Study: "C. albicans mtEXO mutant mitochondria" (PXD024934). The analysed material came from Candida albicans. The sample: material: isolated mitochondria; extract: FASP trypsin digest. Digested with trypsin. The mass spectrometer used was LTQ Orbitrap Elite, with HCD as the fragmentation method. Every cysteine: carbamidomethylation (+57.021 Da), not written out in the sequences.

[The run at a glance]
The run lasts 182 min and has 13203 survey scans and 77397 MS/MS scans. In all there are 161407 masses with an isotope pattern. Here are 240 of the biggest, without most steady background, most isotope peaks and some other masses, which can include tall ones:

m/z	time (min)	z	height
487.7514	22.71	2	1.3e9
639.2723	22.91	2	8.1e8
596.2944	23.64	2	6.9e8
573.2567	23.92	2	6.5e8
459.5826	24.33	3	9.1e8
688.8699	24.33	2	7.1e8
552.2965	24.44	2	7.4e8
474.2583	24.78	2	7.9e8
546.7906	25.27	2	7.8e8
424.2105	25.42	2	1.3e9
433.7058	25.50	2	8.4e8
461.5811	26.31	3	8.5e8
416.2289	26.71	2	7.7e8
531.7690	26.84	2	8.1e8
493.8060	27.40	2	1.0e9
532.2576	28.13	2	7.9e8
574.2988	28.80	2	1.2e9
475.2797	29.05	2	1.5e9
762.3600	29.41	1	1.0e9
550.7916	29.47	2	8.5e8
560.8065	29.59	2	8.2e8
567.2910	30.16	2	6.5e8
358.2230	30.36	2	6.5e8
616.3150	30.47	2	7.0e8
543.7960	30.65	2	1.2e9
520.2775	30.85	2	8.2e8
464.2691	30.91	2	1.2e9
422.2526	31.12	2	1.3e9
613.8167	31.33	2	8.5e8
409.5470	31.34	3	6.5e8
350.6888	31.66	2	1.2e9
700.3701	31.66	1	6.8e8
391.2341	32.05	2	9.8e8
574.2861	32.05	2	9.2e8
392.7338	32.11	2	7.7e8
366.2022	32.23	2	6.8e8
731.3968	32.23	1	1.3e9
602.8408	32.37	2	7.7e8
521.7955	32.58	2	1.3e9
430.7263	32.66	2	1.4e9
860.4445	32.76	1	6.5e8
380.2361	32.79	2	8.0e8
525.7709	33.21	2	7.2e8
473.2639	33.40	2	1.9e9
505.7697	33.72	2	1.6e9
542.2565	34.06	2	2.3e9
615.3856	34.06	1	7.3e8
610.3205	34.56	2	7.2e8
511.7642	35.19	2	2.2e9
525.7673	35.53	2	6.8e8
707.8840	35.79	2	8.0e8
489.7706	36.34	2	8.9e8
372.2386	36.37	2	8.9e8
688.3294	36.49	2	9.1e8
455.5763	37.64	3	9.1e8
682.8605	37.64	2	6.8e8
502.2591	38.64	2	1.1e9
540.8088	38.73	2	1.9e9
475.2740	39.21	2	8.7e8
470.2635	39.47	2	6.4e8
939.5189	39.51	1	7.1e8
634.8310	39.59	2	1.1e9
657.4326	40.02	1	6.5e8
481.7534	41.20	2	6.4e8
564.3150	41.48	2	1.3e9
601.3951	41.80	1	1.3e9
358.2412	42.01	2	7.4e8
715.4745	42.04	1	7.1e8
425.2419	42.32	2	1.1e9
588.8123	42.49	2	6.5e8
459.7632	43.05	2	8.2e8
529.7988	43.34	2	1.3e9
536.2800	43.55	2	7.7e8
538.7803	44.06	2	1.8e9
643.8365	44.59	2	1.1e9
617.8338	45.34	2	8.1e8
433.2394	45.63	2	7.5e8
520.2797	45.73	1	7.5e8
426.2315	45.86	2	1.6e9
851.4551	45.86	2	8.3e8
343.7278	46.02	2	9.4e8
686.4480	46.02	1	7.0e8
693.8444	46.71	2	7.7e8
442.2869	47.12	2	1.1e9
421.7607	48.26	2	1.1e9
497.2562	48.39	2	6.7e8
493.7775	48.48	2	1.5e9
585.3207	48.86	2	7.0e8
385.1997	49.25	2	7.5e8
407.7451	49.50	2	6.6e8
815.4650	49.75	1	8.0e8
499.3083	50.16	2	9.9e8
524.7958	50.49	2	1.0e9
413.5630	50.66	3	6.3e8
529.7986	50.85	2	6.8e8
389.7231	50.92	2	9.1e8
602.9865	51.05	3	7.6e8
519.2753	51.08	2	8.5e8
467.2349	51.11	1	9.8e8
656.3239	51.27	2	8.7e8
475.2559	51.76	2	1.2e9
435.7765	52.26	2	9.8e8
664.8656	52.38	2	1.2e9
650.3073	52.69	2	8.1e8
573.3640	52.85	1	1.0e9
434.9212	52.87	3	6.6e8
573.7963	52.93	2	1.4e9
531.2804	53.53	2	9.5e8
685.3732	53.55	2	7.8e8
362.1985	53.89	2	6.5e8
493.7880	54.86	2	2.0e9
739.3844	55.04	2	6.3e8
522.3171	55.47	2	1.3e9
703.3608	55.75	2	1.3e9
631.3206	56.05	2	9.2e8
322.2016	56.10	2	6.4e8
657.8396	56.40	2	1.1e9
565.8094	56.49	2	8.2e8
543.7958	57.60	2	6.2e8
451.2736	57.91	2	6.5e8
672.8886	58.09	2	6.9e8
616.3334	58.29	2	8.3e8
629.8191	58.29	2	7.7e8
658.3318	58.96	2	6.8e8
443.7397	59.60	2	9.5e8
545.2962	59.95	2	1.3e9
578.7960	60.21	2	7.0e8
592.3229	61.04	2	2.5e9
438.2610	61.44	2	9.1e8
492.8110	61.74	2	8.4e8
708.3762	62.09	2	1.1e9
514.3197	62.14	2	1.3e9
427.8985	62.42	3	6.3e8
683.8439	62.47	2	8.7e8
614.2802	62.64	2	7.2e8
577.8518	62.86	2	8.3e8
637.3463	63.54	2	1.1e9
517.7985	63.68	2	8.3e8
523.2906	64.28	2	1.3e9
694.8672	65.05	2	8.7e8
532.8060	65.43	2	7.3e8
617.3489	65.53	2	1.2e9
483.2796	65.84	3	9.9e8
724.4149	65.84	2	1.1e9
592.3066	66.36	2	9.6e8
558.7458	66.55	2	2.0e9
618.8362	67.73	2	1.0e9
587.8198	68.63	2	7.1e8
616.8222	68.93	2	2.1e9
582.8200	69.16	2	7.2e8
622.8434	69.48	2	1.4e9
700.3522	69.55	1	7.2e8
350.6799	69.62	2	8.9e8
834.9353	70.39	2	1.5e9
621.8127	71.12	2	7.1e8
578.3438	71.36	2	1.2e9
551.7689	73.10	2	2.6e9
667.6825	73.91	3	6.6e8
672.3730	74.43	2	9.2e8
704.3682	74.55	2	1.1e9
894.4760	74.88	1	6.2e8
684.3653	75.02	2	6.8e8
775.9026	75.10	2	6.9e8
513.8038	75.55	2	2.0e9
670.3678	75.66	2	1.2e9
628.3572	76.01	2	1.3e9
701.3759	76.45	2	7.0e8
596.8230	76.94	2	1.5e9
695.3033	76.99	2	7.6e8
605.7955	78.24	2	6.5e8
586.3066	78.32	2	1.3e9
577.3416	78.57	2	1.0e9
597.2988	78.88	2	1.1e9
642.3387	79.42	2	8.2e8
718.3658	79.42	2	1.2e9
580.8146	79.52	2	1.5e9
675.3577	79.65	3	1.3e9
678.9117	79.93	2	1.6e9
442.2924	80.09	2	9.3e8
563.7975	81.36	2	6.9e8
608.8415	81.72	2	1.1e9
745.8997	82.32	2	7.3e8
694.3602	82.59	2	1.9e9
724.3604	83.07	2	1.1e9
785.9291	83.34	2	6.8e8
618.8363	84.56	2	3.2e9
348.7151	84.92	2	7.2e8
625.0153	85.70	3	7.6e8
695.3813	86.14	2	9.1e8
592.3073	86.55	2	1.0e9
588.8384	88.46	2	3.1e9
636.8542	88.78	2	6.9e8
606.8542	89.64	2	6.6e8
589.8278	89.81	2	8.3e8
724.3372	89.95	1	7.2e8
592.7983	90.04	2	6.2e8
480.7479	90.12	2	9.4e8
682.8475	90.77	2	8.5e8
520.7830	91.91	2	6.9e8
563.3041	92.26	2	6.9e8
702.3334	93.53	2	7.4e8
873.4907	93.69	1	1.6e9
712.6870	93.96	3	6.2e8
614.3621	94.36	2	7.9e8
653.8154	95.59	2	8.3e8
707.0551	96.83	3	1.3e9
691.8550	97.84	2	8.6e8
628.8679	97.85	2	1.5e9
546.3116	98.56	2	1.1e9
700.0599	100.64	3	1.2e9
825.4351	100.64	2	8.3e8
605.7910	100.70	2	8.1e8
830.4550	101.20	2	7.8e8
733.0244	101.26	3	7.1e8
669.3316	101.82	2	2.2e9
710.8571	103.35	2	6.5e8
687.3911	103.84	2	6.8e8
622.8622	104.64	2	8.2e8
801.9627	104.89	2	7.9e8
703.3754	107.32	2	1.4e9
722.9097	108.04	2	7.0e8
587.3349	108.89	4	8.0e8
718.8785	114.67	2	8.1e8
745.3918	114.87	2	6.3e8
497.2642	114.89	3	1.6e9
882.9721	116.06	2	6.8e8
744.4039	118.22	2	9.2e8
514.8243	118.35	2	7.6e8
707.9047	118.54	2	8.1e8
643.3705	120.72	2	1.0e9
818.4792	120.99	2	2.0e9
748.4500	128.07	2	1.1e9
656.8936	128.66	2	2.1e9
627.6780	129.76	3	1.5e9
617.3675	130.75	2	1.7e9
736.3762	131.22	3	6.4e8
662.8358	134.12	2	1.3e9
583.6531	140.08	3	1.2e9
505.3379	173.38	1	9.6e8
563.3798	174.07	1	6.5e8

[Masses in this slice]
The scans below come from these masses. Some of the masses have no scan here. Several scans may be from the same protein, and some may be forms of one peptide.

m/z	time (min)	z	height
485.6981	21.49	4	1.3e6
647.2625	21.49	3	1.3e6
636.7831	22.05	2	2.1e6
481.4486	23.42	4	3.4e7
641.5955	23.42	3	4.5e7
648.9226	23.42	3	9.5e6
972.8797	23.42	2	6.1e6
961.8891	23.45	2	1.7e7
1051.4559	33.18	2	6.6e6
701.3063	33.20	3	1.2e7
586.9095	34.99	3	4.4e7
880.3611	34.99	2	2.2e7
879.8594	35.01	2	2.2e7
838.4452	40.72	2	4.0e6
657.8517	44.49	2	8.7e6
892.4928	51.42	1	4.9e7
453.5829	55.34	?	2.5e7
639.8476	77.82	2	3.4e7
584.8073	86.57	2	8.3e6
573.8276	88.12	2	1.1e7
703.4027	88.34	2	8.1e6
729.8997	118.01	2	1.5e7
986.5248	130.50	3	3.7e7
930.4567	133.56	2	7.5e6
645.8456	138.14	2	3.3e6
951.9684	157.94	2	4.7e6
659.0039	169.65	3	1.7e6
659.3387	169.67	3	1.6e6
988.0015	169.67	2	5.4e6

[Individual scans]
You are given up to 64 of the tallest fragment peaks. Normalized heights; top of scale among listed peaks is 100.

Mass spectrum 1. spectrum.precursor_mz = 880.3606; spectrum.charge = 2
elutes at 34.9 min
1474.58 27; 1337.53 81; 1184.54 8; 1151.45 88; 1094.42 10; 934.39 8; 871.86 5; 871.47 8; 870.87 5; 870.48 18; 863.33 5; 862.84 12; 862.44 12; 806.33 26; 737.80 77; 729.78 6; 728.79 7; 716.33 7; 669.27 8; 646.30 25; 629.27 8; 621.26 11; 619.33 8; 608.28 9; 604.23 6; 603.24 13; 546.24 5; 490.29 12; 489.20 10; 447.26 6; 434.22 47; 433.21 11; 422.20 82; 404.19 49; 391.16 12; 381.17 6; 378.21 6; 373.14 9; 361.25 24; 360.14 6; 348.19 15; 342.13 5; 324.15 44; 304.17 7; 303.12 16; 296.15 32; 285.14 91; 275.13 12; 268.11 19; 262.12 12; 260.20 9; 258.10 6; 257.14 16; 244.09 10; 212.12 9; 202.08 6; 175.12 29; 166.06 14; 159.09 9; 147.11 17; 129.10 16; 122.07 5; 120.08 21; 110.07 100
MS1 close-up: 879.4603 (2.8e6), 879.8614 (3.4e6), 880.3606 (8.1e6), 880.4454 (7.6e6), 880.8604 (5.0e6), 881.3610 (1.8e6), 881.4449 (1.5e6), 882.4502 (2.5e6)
Marked peaks:
175.12	y1+ +R
434.22	y3+ +CV
646.30	y5+ +PD
806.33	y6+ +C
934.39	y7+ +Q
1094.42	y8+ +C
1151.45	y9+ +G
1337.53	y10+ +W
669.27	y10++
1474.58	y11+ +H
737.80	y11++
285.14	b2+ +FH
422.20	b3+ +H
608.28	b4+ +W
629.27	y5-NH3+
728.79	y11-H2O++
404.19	b3-H2O+
257.14	a2+
275.13	internal HH
296.15	internal HW-CO
324.15	internal HW
110.07	immonium H
120.08	immonium F
159.09	immonium W
Proposed peptide: FHHWGCQCPDCVR selected as M+1
Certainty: 99%

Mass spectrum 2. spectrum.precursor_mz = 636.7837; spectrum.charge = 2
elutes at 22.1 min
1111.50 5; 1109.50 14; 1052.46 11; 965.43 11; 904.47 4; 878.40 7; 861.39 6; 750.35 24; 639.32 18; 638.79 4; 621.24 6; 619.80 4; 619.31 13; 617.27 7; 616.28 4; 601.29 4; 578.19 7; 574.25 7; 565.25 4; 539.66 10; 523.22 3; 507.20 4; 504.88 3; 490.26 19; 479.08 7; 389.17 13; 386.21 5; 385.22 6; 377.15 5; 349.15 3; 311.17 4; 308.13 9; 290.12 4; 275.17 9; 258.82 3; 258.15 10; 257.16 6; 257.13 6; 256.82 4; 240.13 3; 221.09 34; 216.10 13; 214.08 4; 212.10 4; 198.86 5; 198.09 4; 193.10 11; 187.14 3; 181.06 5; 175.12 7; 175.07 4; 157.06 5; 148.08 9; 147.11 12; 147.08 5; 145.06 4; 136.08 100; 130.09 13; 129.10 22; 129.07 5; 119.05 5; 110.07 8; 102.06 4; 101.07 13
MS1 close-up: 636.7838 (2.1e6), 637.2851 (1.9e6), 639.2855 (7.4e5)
Marked peaks:
147.11	y1+ +K
275.17	y2+ +Q
490.26	y4+ +SQ
619.31	y5+ +E
750.35	y6+ +M
878.40	y7+ +Q
965.43	y8+ +S
1052.46	y9+ +S
1109.50	y10+ +G
221.09	b2+ +YG
308.13	b3+ +S
523.22	b5+ +SQ
129.10	y1-H2O+
130.09	y1-NH3+
257.16	y2-H2O+
258.15	y2-NH3+
385.22	y3-H2O+
386.21	y3-NH3+
601.29	y5-H2O+
861.39	y7-NH3+
290.12	b3-H2O+
377.15	b4-H2O+
193.10	a2+
145.06	internal GS
147.08	internal SS-CO
157.06	internal SS-H2O
175.07	internal SS
198.09	internal SQ-H2O
216.10	internal SQ
257.13	internal QQ
101.07	immonium Q
102.06	immonium E
136.08	immonium Y
Proposed peptide: YGSSQMESQQK
Certainty: 99%

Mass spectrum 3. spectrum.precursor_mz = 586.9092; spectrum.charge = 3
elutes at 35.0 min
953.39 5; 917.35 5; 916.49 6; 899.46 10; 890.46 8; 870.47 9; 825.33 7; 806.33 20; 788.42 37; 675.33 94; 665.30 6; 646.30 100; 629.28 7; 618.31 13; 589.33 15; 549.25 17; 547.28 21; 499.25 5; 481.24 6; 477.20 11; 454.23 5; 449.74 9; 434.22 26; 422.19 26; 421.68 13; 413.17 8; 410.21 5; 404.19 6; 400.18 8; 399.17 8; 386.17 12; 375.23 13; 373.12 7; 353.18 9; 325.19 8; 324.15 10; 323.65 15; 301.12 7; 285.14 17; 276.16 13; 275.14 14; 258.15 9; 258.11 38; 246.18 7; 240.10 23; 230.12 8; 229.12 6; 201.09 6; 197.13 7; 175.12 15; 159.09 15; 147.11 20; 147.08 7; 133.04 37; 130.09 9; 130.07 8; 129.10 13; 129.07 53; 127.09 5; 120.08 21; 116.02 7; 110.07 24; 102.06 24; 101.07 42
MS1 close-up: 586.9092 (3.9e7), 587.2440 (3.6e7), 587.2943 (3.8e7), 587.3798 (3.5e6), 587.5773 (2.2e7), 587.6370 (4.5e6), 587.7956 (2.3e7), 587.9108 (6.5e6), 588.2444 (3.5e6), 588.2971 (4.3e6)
Marked peaks:
175.12	y1+ +R
434.22	y3+ +CV
549.25	y4+ +D
646.30	y5+ +P
323.65	y5++
806.33	y6+ +C
285.14	b2+ +FH
422.19	b3+ +H
665.30	b5+ +WG
825.33	b6+ +C
413.17	b6++
953.39	b7+ +Q
477.20	b7++
629.28	y5-NH3+
404.19	b3-H2O+
324.15	b5-H2O++
373.12	internal CPD
101.07	immonium Q
110.07	immonium H
120.08	immonium F
133.04	immonium C(cam)
159.09	immonium W
Proposed peptide: FHHWGCQCPDCVR
Certainty: 99%
Probable second peptide in the scan: GAEQLGAGDVEK, 2+, precursor 587.29. Ions: b2+ 129.07, y1+ 147.11, b3+ 258.11, y2+ 276.16, y3+ 375.23, b4+ 386.17, b5+ 499.25, y5+ 547.28, y6+ 618.31, y7+ 675.33, y8+ 788.42

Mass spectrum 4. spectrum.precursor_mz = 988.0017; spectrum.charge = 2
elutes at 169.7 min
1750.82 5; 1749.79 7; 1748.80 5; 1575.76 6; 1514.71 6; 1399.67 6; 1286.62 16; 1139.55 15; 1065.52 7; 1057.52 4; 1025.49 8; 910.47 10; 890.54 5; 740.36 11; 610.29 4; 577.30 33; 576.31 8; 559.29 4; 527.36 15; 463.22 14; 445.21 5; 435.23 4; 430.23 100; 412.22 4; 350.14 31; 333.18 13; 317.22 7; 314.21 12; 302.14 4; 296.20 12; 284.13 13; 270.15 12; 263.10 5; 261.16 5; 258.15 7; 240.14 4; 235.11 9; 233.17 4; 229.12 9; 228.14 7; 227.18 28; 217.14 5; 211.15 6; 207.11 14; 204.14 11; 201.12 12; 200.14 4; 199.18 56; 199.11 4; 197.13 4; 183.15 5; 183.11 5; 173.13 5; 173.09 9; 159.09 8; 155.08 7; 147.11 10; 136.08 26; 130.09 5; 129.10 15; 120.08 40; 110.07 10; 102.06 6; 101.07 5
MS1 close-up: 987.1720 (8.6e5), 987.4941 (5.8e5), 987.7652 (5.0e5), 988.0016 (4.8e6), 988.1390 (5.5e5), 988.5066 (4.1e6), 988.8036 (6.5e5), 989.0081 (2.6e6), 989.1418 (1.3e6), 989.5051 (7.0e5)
Marked peaks:
147.11	y1+ +K
333.18	y3+ +GE
430.23	y4+ +P
577.30	y5+ +F
740.36	y6+ +Y
910.47	y8+ +GL
1025.49	y9+ +D
1139.55	y10+ +N
1286.62	y11+ +F
1514.71	y13+ +DL
227.18	b2+ +II
314.21	b3+ +S
576.31	b5+ +FD
1065.52	b9+
129.10	y1-H2O+
130.09	y1-NH3+
258.15	y2-H2O+
412.22	y4-H2O+
559.29	y5-H2O+
296.20	b3-H2O+
199.18	a2+
155.08	internal PG
173.13	internal IS-CO
183.11	internal IS-H2O
201.12	internal IS
207.11	internal SF-CO
229.12	internal DL
233.17	internal LF-CO
235.11	internal SF
261.16	internal LF
263.10	internal FD
284.13	internal PGE
350.14	internal SFD
463.22	internal ISFD
102.06	immonium E
120.08	immonium F
136.08	immonium Y
Proposed peptide: IISFDLFNDGLYFPGEK
Certainty: 99%

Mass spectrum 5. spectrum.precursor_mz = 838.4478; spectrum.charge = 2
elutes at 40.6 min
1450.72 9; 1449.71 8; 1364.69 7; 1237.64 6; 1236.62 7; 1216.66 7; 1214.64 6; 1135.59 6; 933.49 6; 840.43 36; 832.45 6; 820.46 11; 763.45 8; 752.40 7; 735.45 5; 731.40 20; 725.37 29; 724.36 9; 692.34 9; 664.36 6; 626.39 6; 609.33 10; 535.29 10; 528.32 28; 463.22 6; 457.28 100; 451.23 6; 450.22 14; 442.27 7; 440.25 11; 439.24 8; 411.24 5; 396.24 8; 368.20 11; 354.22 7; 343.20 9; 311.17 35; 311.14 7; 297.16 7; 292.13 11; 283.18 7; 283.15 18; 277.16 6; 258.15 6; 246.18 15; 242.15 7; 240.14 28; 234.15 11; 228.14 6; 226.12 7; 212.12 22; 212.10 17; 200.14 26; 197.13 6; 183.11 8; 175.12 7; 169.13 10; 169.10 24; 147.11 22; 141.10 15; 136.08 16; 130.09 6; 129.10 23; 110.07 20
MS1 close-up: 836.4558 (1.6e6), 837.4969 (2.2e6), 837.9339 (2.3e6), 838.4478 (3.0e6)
Marked peaks: no assignments
Proposed peptide: none found

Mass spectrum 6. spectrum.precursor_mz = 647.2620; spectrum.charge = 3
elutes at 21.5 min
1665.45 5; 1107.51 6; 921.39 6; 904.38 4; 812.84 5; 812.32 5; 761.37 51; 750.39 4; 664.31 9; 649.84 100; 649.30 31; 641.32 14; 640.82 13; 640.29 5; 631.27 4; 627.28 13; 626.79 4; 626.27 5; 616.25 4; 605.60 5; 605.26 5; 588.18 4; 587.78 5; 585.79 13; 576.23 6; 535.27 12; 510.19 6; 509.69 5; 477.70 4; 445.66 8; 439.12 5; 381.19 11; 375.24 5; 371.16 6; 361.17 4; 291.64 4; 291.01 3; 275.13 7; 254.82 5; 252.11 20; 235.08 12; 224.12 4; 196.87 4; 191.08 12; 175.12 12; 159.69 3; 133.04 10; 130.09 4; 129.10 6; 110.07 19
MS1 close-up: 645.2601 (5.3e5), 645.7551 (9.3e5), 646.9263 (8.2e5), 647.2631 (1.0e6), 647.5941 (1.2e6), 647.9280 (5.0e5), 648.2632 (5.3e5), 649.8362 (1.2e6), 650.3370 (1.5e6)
Marked peaks:
175.12	y1+ +R
375.24	y3+ +SL
535.27	y4+ +C
664.31	y5+ +E
761.37	y6+ +P
381.19	y6++
921.39	y7+ +C
252.11	b2+ +NH
445.66	b7++
509.69	b8++ +Q
904.38	y7-NH3+
235.08	b2-NH3+
371.16	b3-H2O+
224.12	a2+
361.17	a3+
110.07	immonium H
133.04	immonium C(cam)
510.19	b8++ 13C
Proposed peptide: NHHHM(ox)GCQCPECSLR selected as M+1
Certainty: 98%

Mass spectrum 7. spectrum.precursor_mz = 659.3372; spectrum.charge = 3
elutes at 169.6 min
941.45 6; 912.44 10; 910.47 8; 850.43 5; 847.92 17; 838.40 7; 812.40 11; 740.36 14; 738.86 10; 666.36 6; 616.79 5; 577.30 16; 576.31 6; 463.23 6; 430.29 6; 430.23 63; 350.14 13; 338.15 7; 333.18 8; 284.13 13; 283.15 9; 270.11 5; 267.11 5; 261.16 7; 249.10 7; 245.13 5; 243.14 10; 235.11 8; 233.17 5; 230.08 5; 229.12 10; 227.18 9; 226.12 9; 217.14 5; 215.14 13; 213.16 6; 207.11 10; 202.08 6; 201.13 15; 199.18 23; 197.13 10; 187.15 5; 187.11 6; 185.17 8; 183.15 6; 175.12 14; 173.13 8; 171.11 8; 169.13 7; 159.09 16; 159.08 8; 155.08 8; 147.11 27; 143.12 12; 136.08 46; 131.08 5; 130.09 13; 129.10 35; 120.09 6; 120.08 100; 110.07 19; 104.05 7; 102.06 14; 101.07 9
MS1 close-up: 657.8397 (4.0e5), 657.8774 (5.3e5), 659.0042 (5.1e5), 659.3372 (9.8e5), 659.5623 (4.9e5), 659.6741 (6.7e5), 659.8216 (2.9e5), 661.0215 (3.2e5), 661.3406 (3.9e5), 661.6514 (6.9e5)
Marked peaks:
147.11	y1+ +K
333.18	y3+ +GE
430.23	y4+ +P
577.30	y5+ +F
740.36	y6+ +Y
910.47	y8+ +GL
227.18	b2+ +II
576.31	b5+ +SFD
129.10	y1-H2O+
130.09	y1-NH3+
199.18	a2+
143.12	internal GL-CO
155.08	internal PG
171.11	internal GL
173.13	internal IS-CO
201.13	internal IS
202.08	internal ND-CO
207.11	internal SF-CO
229.12	internal DL
230.08	internal ND
233.17	internal LF-CO
235.11	internal SF
245.13	internal FP
261.16	internal LF
284.13	internal PGE
350.14	internal SFD
102.06	immonium E
120.08	immonium F
136.08	immonium Y
Proposed peptide: IISFDLFNDGLYFPGEK selected as M+1
Certainty: 98%

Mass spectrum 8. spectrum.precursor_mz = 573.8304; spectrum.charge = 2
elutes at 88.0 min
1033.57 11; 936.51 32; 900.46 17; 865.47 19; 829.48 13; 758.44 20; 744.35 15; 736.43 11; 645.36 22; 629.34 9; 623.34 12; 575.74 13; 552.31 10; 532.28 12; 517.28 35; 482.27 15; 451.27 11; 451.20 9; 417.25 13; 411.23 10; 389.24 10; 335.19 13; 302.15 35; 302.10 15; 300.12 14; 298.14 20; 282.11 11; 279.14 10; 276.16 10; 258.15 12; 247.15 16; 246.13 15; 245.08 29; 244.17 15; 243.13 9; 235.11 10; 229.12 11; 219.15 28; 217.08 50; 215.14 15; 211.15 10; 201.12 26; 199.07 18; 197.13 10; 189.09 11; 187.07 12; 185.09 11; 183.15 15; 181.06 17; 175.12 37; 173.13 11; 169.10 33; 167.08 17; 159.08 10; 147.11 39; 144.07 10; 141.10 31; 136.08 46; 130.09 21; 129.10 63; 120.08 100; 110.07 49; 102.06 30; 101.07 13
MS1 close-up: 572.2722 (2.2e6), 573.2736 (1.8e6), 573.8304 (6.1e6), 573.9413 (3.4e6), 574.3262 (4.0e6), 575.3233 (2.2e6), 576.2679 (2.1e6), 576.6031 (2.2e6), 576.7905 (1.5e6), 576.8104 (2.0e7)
Marked peaks:
147.11	y1+ +K
276.16	y2+ +E
389.24	y3+ +L
552.31	y4+ +Y
623.34	y5+ +A
736.43	y6+ +L
865.47	y7+ +E
936.51	y8+ +A
1033.57	y9+ +P
517.28	y9++
211.15	b2+ +IP
411.23	b4+ +AE
129.10	y1-H2O+
130.09	y1-NH3+
258.15	y2-H2O+
183.15	a2+
298.14	internal PAE
482.27	internal PAELA
102.06	immonium E
136.08	immonium Y
Proposed peptide: IPAELAYLEK
Certainty: 90%
Probable second peptide in the scan: DTTALLDIER, 2+, precursor 573.81. Ions: y1+ 175.12, b2+ 217.08, y3+ 417.25, y4+ 532.28, y5+ 645.36, y6+ 758.44, y7+ 829.48

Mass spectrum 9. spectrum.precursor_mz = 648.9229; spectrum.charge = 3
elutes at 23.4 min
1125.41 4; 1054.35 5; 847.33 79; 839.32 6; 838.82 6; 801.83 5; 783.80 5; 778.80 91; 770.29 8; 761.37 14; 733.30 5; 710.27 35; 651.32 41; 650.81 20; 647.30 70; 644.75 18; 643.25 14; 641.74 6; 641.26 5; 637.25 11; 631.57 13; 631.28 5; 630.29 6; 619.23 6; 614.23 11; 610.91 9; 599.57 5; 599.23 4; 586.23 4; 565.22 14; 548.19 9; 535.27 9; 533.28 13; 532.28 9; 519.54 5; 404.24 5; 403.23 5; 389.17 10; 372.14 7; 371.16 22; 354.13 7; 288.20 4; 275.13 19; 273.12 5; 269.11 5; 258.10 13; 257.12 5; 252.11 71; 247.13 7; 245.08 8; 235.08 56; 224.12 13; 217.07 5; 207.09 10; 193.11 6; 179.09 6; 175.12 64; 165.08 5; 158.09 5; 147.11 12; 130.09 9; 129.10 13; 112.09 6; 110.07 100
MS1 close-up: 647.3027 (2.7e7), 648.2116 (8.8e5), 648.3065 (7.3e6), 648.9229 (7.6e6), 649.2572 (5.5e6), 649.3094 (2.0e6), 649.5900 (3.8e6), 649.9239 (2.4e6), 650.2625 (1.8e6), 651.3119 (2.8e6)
Marked peaks:
175.12	y1+ +R
288.20	y2+ +L
535.27	y4+ +CS
644.75	y10++
710.27	y11++ +M
778.80	y12++ +H
519.54	y12+++
847.33	y13++ +H
565.22	y13+++
610.91	y14+++ +H
252.11	b2+ +NH
389.17	b3+ +H
158.09	y1-NH3+
770.29	y12-NH3++
838.82	y13-NH3++
235.08	b2-NH3+
371.16	b3-H2O+
372.14	b3-NH3+
224.12	a2+
643.25	prec-NH3+++
247.13	internal HH-CO
269.11	internal HM
275.13	internal HH
110.07	immonium H
112.09	immonium R-NH3
839.32	y13-NH3++ 13C
Proposed peptide: NHHHMGCQCPECSLR + a sodium ion in place of a proton (+21.982 Da) (site open)
Certainty: 90%

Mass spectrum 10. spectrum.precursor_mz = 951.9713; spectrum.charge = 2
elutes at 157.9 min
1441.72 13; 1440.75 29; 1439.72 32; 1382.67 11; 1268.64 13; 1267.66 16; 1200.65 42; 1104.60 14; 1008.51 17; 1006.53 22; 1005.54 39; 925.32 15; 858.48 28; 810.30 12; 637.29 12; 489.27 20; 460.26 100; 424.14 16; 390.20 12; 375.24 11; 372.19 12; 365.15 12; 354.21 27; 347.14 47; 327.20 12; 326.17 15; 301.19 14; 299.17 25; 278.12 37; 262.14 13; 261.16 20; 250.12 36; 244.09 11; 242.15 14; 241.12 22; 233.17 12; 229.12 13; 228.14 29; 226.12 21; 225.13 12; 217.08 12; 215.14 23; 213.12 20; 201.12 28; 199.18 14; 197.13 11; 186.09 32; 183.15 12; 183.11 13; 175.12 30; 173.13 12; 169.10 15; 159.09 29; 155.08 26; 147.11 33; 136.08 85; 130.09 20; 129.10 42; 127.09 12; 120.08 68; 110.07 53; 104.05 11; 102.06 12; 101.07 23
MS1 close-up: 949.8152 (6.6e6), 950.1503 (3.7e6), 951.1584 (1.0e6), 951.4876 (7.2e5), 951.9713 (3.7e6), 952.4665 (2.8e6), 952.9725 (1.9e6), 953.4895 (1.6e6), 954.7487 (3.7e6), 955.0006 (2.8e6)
Marked peaks:
175.12	y1+ +R
460.26	y4+ +PTS
858.48	y8+
1005.54	y9+ +F
1104.60	y10+ +V
1267.66	y11+ +Y
1382.67	y12+ +D
1439.72	y13+ +G
278.12	b2+ +NY
365.15	b3+ +S
347.14	b3-H2O+
250.12	a2+
326.17	internal IDP
120.08	immonium F
136.08	immonium Y
Proposed peptide: NYSVGDYVFGLIDPTSR
Certainty: 99%

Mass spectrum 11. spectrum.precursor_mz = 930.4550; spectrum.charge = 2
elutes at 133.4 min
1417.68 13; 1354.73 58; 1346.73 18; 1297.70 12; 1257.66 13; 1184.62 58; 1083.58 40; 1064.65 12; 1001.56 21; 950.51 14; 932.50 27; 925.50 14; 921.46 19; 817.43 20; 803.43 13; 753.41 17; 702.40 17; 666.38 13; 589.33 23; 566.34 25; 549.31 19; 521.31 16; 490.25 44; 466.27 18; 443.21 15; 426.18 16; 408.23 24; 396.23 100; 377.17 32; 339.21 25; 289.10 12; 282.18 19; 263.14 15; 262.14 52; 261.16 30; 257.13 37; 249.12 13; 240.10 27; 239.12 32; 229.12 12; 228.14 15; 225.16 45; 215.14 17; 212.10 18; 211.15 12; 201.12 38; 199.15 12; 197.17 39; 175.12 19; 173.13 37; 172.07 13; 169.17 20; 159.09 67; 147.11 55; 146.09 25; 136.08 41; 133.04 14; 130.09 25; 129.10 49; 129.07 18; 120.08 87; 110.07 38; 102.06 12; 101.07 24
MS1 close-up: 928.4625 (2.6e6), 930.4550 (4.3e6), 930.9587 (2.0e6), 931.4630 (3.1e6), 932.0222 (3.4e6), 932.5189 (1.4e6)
Marked peaks:
147.11	y1+ +K
262.14	y2+ +D
377.17	y3+ +D
490.25	y4+ +L
589.33	y5+ +V
702.40	y6+ +L
817.43	y7+ +D
1001.56	y9+ +AL
1257.66	y11+ +QQ
1417.68	y12+ +C
257.13	b2+ +QQ
443.21	b3+ +W
129.10	y1-H2O+
130.09	y1-NH3+
239.12	b2-H2O+
240.10	b2-NH3+
426.18	b3-NH3+
101.07	a1+
921.46	prec-H2O++
133.04	immonium C(cam)
159.09	immonium W
Proposed peptide: QQWCQQALDLVLDDK
Certainty: 99%

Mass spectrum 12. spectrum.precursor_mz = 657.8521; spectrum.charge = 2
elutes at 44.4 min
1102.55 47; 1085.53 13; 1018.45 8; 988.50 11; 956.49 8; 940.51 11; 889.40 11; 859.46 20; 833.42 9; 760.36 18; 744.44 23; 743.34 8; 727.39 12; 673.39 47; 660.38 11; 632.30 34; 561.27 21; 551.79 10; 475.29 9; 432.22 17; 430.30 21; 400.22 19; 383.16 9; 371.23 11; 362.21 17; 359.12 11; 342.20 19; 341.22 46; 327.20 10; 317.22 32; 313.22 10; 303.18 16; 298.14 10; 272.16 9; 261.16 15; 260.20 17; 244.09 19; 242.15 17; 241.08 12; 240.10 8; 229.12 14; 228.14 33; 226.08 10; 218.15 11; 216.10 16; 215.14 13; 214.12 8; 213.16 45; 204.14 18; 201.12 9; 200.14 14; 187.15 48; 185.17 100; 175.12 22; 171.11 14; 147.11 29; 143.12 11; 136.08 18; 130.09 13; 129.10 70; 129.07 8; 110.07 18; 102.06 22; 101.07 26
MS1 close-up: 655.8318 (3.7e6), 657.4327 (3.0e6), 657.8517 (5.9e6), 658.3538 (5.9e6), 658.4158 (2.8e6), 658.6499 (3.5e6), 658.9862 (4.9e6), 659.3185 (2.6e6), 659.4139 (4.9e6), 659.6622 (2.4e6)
Marked peaks:
147.11	y1+ +K
261.16	y2+ +N
362.21	y3+ +T
475.29	y4+ +L
673.39	y6+ +PT
744.44	y7+ +A
859.46	y8+ +D
988.50	y9+ +E
1102.55	y10+ +N
213.16	b2+ +IV
327.20	b3+ +N
129.10	y1-H2O+
130.09	y1-NH3+
185.17	a2+
359.12	internal NED
102.06	immonium E
Proposed peptide: IVNEDAPTLTNK
Certainty: 99%
Probable second peptide in the scan: KPLQEMTQEEQAEEGAR, 3+, precursor 658.65. Ions: y1+ 175.12, y3+ 303.18, y4+ 432.22, y5+ 561.27, y6+ 632.30, b6+ 727.39, y7+ 760.36, y8+ 889.40, b8+ 956.49, y9+ 1018.45, b9+ 1085.53

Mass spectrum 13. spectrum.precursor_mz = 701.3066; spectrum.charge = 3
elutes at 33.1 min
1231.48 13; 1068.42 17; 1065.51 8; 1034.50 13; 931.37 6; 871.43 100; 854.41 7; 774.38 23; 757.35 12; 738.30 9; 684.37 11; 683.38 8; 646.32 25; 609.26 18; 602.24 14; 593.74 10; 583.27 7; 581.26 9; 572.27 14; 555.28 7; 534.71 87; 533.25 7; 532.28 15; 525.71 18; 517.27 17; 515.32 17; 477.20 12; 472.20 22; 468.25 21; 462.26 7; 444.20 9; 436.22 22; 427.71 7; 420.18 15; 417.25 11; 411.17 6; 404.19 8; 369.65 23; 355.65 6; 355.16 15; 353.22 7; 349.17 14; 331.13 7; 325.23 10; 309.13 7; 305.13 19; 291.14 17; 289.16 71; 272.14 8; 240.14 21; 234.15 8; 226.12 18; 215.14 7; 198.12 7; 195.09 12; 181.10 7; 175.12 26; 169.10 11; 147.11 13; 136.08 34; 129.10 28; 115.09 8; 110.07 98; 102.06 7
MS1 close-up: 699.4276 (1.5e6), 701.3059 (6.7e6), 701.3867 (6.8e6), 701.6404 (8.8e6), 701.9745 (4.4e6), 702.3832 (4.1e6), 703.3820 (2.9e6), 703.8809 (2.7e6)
Marked peaks:
175.12	y1+ +R
289.16	y2+ +N
404.19	y3+ +D
517.27	y4+ +I
646.32	y5+ +E
774.38	y6+ +Q
871.43	y7+ +P
436.22	y7++
1034.50	y8+ +Y
195.09	b2+ +HG
309.13	b3+ +N
472.20	b4+ +Y
609.26	b5+ +H
305.13	b5++
738.30	b6+ +E
369.65	b6++
420.18	b7++ +T
477.20	b8++ +N
1068.42	b9+ +D
534.71	b9++
1231.48	b10+ +Y
272.14	y2-NH3+
757.35	y6-NH3+
854.41	y7-NH3+
427.71	y7-NH3++
411.17	b7-H2O++
525.71	b9-H2O++
444.20	a4+
581.26	a5+
198.12	internal PQ-CO
226.12	internal PQ
331.13	internal TND
355.16	internal PQE
468.25	internal PQEI
583.27	internal PQEID
102.06	immonium E
110.07	immonium H
136.08	immonium Y
Proposed peptide: HGNYHETNDYPQEIDNR
Certainty: 99%

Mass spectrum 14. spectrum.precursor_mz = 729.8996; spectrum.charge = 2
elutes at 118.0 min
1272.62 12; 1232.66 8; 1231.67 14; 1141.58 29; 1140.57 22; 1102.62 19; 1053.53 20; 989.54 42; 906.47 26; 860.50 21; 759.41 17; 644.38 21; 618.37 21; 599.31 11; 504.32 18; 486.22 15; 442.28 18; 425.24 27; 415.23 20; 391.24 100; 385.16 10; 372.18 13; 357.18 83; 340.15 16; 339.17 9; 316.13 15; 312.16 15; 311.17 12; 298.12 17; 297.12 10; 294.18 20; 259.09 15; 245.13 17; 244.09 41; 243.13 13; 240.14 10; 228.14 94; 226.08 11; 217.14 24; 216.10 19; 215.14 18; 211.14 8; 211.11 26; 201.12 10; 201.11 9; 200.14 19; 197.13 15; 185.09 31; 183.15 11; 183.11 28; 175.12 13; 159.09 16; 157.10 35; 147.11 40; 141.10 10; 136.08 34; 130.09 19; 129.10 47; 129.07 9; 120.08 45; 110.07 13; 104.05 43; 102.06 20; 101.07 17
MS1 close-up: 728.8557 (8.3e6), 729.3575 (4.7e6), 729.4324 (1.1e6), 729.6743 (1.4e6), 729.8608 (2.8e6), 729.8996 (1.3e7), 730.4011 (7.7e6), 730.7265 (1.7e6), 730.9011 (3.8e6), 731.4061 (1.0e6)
Marked peaks:
147.11	y1+ +K
294.18	y2+ +F
391.24	y3+ +P
504.32	y4+ +L
618.37	y5+ +N
860.50	y7+ +EI
989.54	y8+ +E
1102.62	y9+ +I
1231.67	y10+ +E
228.14	b2+ +IN
357.18	b3+ +E
599.31	b5+ +IE
129.10	y1-H2O+
130.09	y1-NH3+
211.11	b2-NH3+
339.17	b3-H2O+
340.15	b3-NH3+
200.14	a2+
183.15	internal LP-CO
211.14	internal LP
215.14	internal EI-CO
216.10	internal NE-CO
217.14	internal PF-CO
226.08	internal NE-H2O
243.13	internal EI
244.09	internal NE
245.13	internal PF
259.09	internal EE
372.18	internal EIE
486.22	internal NEIE
102.06	immonium E
120.08	immonium F
Proposed peptide: INEIEEINLPFK
Certainty: 99%
Probable second peptide in the scan: SPMSFFDTTPIGR, 2+, precursor 728.35. Ions: y1+ 175.12, b2+ 185.09, b3+ 316.13, y4+ 442.28, y6+ 644.38, y7+ 759.41, y8+ 906.47, y10+ 1140.57

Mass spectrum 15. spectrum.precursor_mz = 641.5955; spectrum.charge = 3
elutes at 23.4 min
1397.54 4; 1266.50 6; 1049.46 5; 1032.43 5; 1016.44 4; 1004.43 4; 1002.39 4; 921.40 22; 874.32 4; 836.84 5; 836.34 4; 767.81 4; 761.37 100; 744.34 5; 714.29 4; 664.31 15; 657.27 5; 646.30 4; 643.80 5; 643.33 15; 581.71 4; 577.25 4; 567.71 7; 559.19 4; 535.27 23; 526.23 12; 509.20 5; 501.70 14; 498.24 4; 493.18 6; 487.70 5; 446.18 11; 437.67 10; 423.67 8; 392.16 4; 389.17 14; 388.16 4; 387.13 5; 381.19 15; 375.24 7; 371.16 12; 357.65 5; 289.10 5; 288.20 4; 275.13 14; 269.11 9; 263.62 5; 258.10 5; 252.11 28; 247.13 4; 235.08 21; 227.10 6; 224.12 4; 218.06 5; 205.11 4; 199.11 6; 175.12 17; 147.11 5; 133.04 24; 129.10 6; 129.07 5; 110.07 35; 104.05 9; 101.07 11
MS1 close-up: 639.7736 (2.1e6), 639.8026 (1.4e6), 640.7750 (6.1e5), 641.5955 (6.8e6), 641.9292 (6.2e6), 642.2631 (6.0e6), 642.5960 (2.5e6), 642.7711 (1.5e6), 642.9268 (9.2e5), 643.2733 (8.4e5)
Against scan 9, the neutral mass is about 21.98 Da lighter. Recurring here: that scan's b2+, b3+, y1+, y2+ and y4+. Moved by the same mass, divided by the ion's charge: that scan's y12++ to 767.81, y13++ to 836.34.
Marked peaks:
175.12	y1+ +R
288.20	y2+ +L
375.24	y3+ +S
535.27	y4+ +C
664.31	y5+ +E
761.37	y6+ +P
381.19	y6++
921.40	y7+ +C
1049.46	y8+ +Q
1266.50	y10+ +GC
1397.54	y11+ +M
767.81	y12++ +H
836.34	y13++ +H
252.11	b2+ +NH
389.17	b3+ +H
526.23	b4+ +H
263.62	b4++
657.27	b5+ +M
714.29	b6+ +G
357.65	b6++
874.32	b7+ +C
437.67	b7++
1002.39	b8+ +Q
501.70	b8++
581.71	b9++ +C
646.30	y5-H2O+
744.34	y6-NH3+
1032.43	y8-NH3+
235.08	b2-NH3+
371.16	b3-H2O+
509.20	b4-NH3+
493.18	b8-NH3++
224.12	a2+
498.24	a4+
199.11	internal PE-CO
218.06	internal GC
227.10	internal PE
247.13	internal HH-CO
269.11	internal HM
275.13	internal HH
289.10	internal CQ
387.13	internal CPE
101.07	immonium Q
104.05	immonium M
110.07	immonium H
133.04	immonium C(cam)
836.84	y13++ 13C
Proposed peptide: NHHHMGCQCPECSLR
Certainty: 99%

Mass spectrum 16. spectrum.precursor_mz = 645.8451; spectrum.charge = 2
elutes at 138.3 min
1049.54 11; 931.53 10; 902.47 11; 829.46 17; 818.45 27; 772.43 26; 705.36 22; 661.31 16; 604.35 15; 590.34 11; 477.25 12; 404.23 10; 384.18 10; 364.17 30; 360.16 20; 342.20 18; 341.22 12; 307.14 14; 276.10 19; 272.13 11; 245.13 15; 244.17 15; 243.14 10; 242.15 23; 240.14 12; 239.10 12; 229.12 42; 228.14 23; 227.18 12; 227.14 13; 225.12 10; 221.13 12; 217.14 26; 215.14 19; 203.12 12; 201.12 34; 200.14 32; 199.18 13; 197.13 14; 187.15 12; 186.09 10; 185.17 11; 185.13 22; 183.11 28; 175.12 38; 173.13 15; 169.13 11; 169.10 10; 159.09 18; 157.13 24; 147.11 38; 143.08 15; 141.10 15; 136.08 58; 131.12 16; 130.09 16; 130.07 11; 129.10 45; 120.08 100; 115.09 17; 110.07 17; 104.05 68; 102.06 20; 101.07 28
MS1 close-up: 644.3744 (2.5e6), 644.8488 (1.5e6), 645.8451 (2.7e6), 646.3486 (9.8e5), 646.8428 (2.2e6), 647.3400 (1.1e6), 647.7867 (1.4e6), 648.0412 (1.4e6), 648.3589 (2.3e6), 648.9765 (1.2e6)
Marked peaks:
147.11	y1+ +K
307.14	y2+ +C
364.17	y3+ +G
477.25	y4+ +I
705.36	y6+ +DL
818.45	y7+ +I
931.53	y8+ +I
229.12	b2+ +LD
360.16	b3+ +M
129.10	y1-H2O+
130.09	y1-NH3+
201.12	a2+
342.20	internal IID
104.05	immonium M
Proposed peptide: LDMIIDLIGCK
Certainty: 99%

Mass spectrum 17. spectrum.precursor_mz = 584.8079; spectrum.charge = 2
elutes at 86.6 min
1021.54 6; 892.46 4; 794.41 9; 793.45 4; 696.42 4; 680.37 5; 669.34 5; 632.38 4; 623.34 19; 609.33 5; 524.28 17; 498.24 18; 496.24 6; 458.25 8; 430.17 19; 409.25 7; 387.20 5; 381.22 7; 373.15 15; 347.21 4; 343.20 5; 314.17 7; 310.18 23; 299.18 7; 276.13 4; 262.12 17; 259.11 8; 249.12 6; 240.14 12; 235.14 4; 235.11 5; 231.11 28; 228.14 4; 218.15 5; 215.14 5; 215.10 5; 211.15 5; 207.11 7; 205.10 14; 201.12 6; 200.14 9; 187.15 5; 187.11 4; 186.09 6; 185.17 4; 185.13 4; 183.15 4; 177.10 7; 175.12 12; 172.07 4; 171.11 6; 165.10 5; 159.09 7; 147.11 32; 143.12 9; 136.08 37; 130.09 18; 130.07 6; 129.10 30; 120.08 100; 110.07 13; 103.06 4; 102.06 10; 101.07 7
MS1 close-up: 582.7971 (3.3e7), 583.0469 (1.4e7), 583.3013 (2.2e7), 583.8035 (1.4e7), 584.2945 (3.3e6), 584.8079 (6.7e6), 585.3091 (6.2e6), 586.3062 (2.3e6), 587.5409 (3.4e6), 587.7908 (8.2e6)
Marked peaks:
147.11	y1+ +K
218.15	y2+ +A
381.22	y3+ +Y
496.24	y4+ +D
609.33	y5+ +L
680.37	y6+ +A
794.41	y7+ +N
1021.54	y10+ +GGL
205.10	b2+ +FG
262.12	b3+ +G
129.10	y1-H2O+
130.09	y1-NH3+
200.14	y2-H2O+
201.12	y2-NH3+
177.10	a2+
228.14	internal GGL
120.08	immonium F
136.08	immonium Y
Proposed peptide: FGGLNALDYAK
Certainty: 99%

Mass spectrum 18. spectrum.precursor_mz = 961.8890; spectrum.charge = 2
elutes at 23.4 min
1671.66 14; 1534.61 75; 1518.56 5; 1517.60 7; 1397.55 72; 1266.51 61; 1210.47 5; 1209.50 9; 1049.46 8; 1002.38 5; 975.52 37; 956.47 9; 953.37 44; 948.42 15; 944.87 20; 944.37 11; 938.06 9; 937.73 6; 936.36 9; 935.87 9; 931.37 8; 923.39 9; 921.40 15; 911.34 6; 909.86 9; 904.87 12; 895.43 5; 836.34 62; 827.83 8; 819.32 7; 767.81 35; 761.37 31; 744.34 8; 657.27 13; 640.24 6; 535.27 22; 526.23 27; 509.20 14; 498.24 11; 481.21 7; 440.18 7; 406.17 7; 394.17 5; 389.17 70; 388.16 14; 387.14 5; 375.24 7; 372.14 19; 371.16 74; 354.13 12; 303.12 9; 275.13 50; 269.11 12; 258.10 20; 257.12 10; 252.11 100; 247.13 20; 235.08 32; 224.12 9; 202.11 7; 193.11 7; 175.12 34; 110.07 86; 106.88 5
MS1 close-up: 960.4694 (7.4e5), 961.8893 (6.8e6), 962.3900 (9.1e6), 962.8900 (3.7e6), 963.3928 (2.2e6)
The same neutral mass as scan 15, in a different charge state and at about the same time. The peaks in common include scan 15's y4+, y6+, y7+, y8+, y10+, y11+, y12++ and y13++.
Marked peaks:
175.12	y1+ +R
375.24	y3+ +SL
535.27	y4+ +C
761.37	y6+ +PE
921.40	y7+ +C
1049.46	y8+ +Q
1209.50	y9+ +C
1266.51	y10+ +G
1397.55	y11+ +M
1534.61	y12+ +H
767.81	y12++
1671.66	y13+ +H
836.34	y13++
904.87	y14++ +H
252.11	b2+ +NH
389.17	b3+ +H
526.23	b4+ +H
657.27	b5+ +M
1002.38	b8+ +GCQ
744.34	y6-NH3+
1517.60	y12-NH3+
827.83	y13-NH3++
235.08	b2-NH3+
371.16	b3-H2O+
372.14	b3-NH3+
509.20	b4-NH3+
640.24	b5-NH3+
224.12	a2+
498.24	a4+
953.37	prec-NH3++
247.13	internal HH-CO
269.11	internal HM
275.13	internal HH
387.14	internal CPE
406.17	internal HHM
110.07	immonium H
Proposed peptide: NHHHMGCQCPECSLR
Certainty: 99%

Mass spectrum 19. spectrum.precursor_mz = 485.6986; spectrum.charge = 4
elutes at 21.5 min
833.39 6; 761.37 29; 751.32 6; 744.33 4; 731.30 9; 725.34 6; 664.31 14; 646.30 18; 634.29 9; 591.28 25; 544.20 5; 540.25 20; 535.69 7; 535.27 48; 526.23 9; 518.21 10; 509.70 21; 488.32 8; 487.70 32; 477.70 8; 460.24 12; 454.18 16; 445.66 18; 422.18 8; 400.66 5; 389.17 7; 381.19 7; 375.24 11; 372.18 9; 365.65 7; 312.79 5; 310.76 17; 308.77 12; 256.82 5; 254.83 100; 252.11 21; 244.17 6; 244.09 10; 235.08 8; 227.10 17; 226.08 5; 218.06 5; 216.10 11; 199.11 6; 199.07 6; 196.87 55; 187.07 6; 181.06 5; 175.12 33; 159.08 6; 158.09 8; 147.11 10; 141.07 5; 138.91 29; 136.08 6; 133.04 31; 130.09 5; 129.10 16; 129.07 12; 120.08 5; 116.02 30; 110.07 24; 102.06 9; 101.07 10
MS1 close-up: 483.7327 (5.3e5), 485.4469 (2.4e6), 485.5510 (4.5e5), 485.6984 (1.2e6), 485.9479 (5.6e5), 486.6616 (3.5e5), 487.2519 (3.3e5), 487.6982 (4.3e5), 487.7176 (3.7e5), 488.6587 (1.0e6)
Marked peaks:
175.12	y1+ +R
375.24	y3+ +SL
535.27	y4+ +C
664.31	y5+ +E
761.37	y6+ +P
381.19	y6++
252.11	b2+ +NH
389.17	b3+ +H
526.23	b4+ +H
365.65	b6++ +M(ox)G
445.66	b7++ +C
509.70	b8++ +Q
158.09	y1-NH3+
646.30	y5-H2O+
744.33	y6-NH3+
235.08	b2-NH3+
101.07	immonium Q
102.06	immonium E
110.07	immonium H
133.04	immonium C(cam)
Proposed peptide: NHHHM(ox)GCQCPECSLR selected as M+1
Certainty: 99%

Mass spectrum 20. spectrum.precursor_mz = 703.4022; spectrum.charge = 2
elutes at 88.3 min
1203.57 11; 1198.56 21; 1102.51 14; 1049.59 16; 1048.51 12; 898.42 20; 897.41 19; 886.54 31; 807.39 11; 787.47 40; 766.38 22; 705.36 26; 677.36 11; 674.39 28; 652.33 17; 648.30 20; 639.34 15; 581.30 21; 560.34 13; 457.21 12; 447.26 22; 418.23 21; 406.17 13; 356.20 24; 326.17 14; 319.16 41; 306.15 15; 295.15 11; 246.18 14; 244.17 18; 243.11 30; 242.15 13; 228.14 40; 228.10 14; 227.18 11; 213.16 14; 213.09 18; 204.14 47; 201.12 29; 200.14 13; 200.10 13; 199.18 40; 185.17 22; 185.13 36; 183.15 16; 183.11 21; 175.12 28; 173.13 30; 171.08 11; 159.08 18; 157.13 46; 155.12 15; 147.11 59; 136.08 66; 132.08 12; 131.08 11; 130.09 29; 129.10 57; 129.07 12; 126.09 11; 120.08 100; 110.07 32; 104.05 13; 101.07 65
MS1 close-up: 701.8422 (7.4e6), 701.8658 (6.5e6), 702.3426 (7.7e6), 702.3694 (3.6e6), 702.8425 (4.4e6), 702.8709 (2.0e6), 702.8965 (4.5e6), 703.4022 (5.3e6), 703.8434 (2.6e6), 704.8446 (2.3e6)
Marked peaks:
147.11	y1+ +K
246.18	y2+ +V
447.26	y4+ +SN
560.34	y5+ +L
674.39	y6+ +N
787.47	y7+ +L
886.54	y8+ +V
228.14	b2+ +IN
356.20	b3+ +Q
129.10	y1-H2O+
130.09	y1-NH3+
200.14	a2+
101.07	immonium Q
136.08	immonium Y
Proposed peptide: INQYVLNLSNVK selected as M+1
Certainty: 99%

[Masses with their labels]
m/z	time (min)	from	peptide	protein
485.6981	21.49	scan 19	NHHHM(ox)GCQCPECSLR selected as M+1	Uncharacterized protein (Q5AD19)
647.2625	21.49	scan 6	NHHHM(ox)GCQCPECSLR selected as M+1	Uncharacterized protein (Q5AD19)
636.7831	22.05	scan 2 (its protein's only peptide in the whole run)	YGSSQMESQQK	RAD53 (rests on one peptide)
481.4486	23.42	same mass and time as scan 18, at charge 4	NHHHMGCQCPECSLR	Uncharacterized protein (Q5AD19)
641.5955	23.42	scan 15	NHHHMGCQCPECSLR	Uncharacterized protein (Q5AD19)
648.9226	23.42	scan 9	NHHHMGCQCPECSLR plus a sodium ion in place of a proton (+21.982 Da), site not determined	Uncharacterized protein (Q5AD19)
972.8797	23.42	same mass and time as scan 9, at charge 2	NHHHMGCQCPECSLR, carrying a sodium ion in place of a proton (+21.982 Da) at an undetermined site	Uncharacterized protein (Q5AD19)
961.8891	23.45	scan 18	NHHHMGCQCPECSLR	Uncharacterized protein (Q5AD19)
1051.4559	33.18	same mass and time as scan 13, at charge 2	HGNYHETNDYPQEIDNR	Uncharacterized protein (Q5AD19)
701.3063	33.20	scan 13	HGNYHETNDYPQEIDNR	Uncharacterized protein (Q5AD19)
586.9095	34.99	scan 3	FHHWGCQCPDCVR	Uncharacterized protein (Q5AD19)
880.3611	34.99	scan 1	FHHWGCQCPDCVR selected as M+1	Uncharacterized protein (Q5AD19)
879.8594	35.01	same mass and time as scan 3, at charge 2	FHHWGCQCPDCVR	Uncharacterized protein (Q5AD19)
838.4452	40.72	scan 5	unlabelled	-
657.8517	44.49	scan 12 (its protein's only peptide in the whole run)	IVNEDAPTLTNK	HST7 (or a close relative) (rests on one peptide)
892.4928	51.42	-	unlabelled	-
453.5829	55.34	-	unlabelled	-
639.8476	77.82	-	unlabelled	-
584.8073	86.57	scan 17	FGGLNALDYAK	Alcohol dehydrogenase-like N-terminal domain-containing protein (A0A1D8PTL3)
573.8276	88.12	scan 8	IPAELAYLEK	Alcohol dehydrogenase-like N-terminal domain-containing protein (A0A1D8PTL3)
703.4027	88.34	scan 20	INQYVLNLSNVK selected as M+1	Alcohol dehydrogenase-like N-terminal domain-containing protein (A0A1D8PTL3)
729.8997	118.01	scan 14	INEIEEINLPFK	Alcohol dehydrogenase-like N-terminal domain-containing protein (A0A1D8PTL3)
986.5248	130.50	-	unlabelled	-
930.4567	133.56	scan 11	QQWCQQALDLVLDDK	Alcohol dehydrogenase-like N-terminal domain-containing protein (A0A1D8PTL3)
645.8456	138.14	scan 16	LDMIIDLIGCK	Alcohol dehydrogenase-like N-terminal domain-containing protein (A0A1D8PTL3)
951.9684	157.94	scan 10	NYSVGDYVFGLIDPTSR	Alcohol dehydrogenase-like N-terminal domain-containing protein (A0A1D8PTL3)
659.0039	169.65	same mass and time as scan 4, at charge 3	IISFDLFNDGLYFPGEK	Alcohol dehydrogenase-like N-terminal domain-containing protein (A0A1D8PTL3)
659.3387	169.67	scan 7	IISFDLFNDGLYFPGEK selected as M+1	Alcohol dehydrogenase-like N-terminal domain-containing protein (A0A1D8PTL3)
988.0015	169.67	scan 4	IISFDLFNDGLYFPGEK	Alcohol dehydrogenase-like N-terminal domain-containing protein (A0A1D8PTL3)

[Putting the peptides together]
- Scans 1, 3, 6, 9, 13, 15, 18 and 19: 3 peptides of Uncharacterized protein (CAALFM_C200760CA, Q5AD19). These scans cover residues 44-56, 63-77 and 80-96 of its 121 residues.
- Scans 4, 7, 8, 10, 11, 14, 16, 17 and 20: 8 peptides of Alcohol dehydrogenase-like N-terminal domain-containing protein (CAALFM_CR07780WA, A0A1D8PTL3). These scans cover residues 68-77, 152-174, 195-211, 384-400, 445-455, 465-476 and 565-579 of its 612 residues.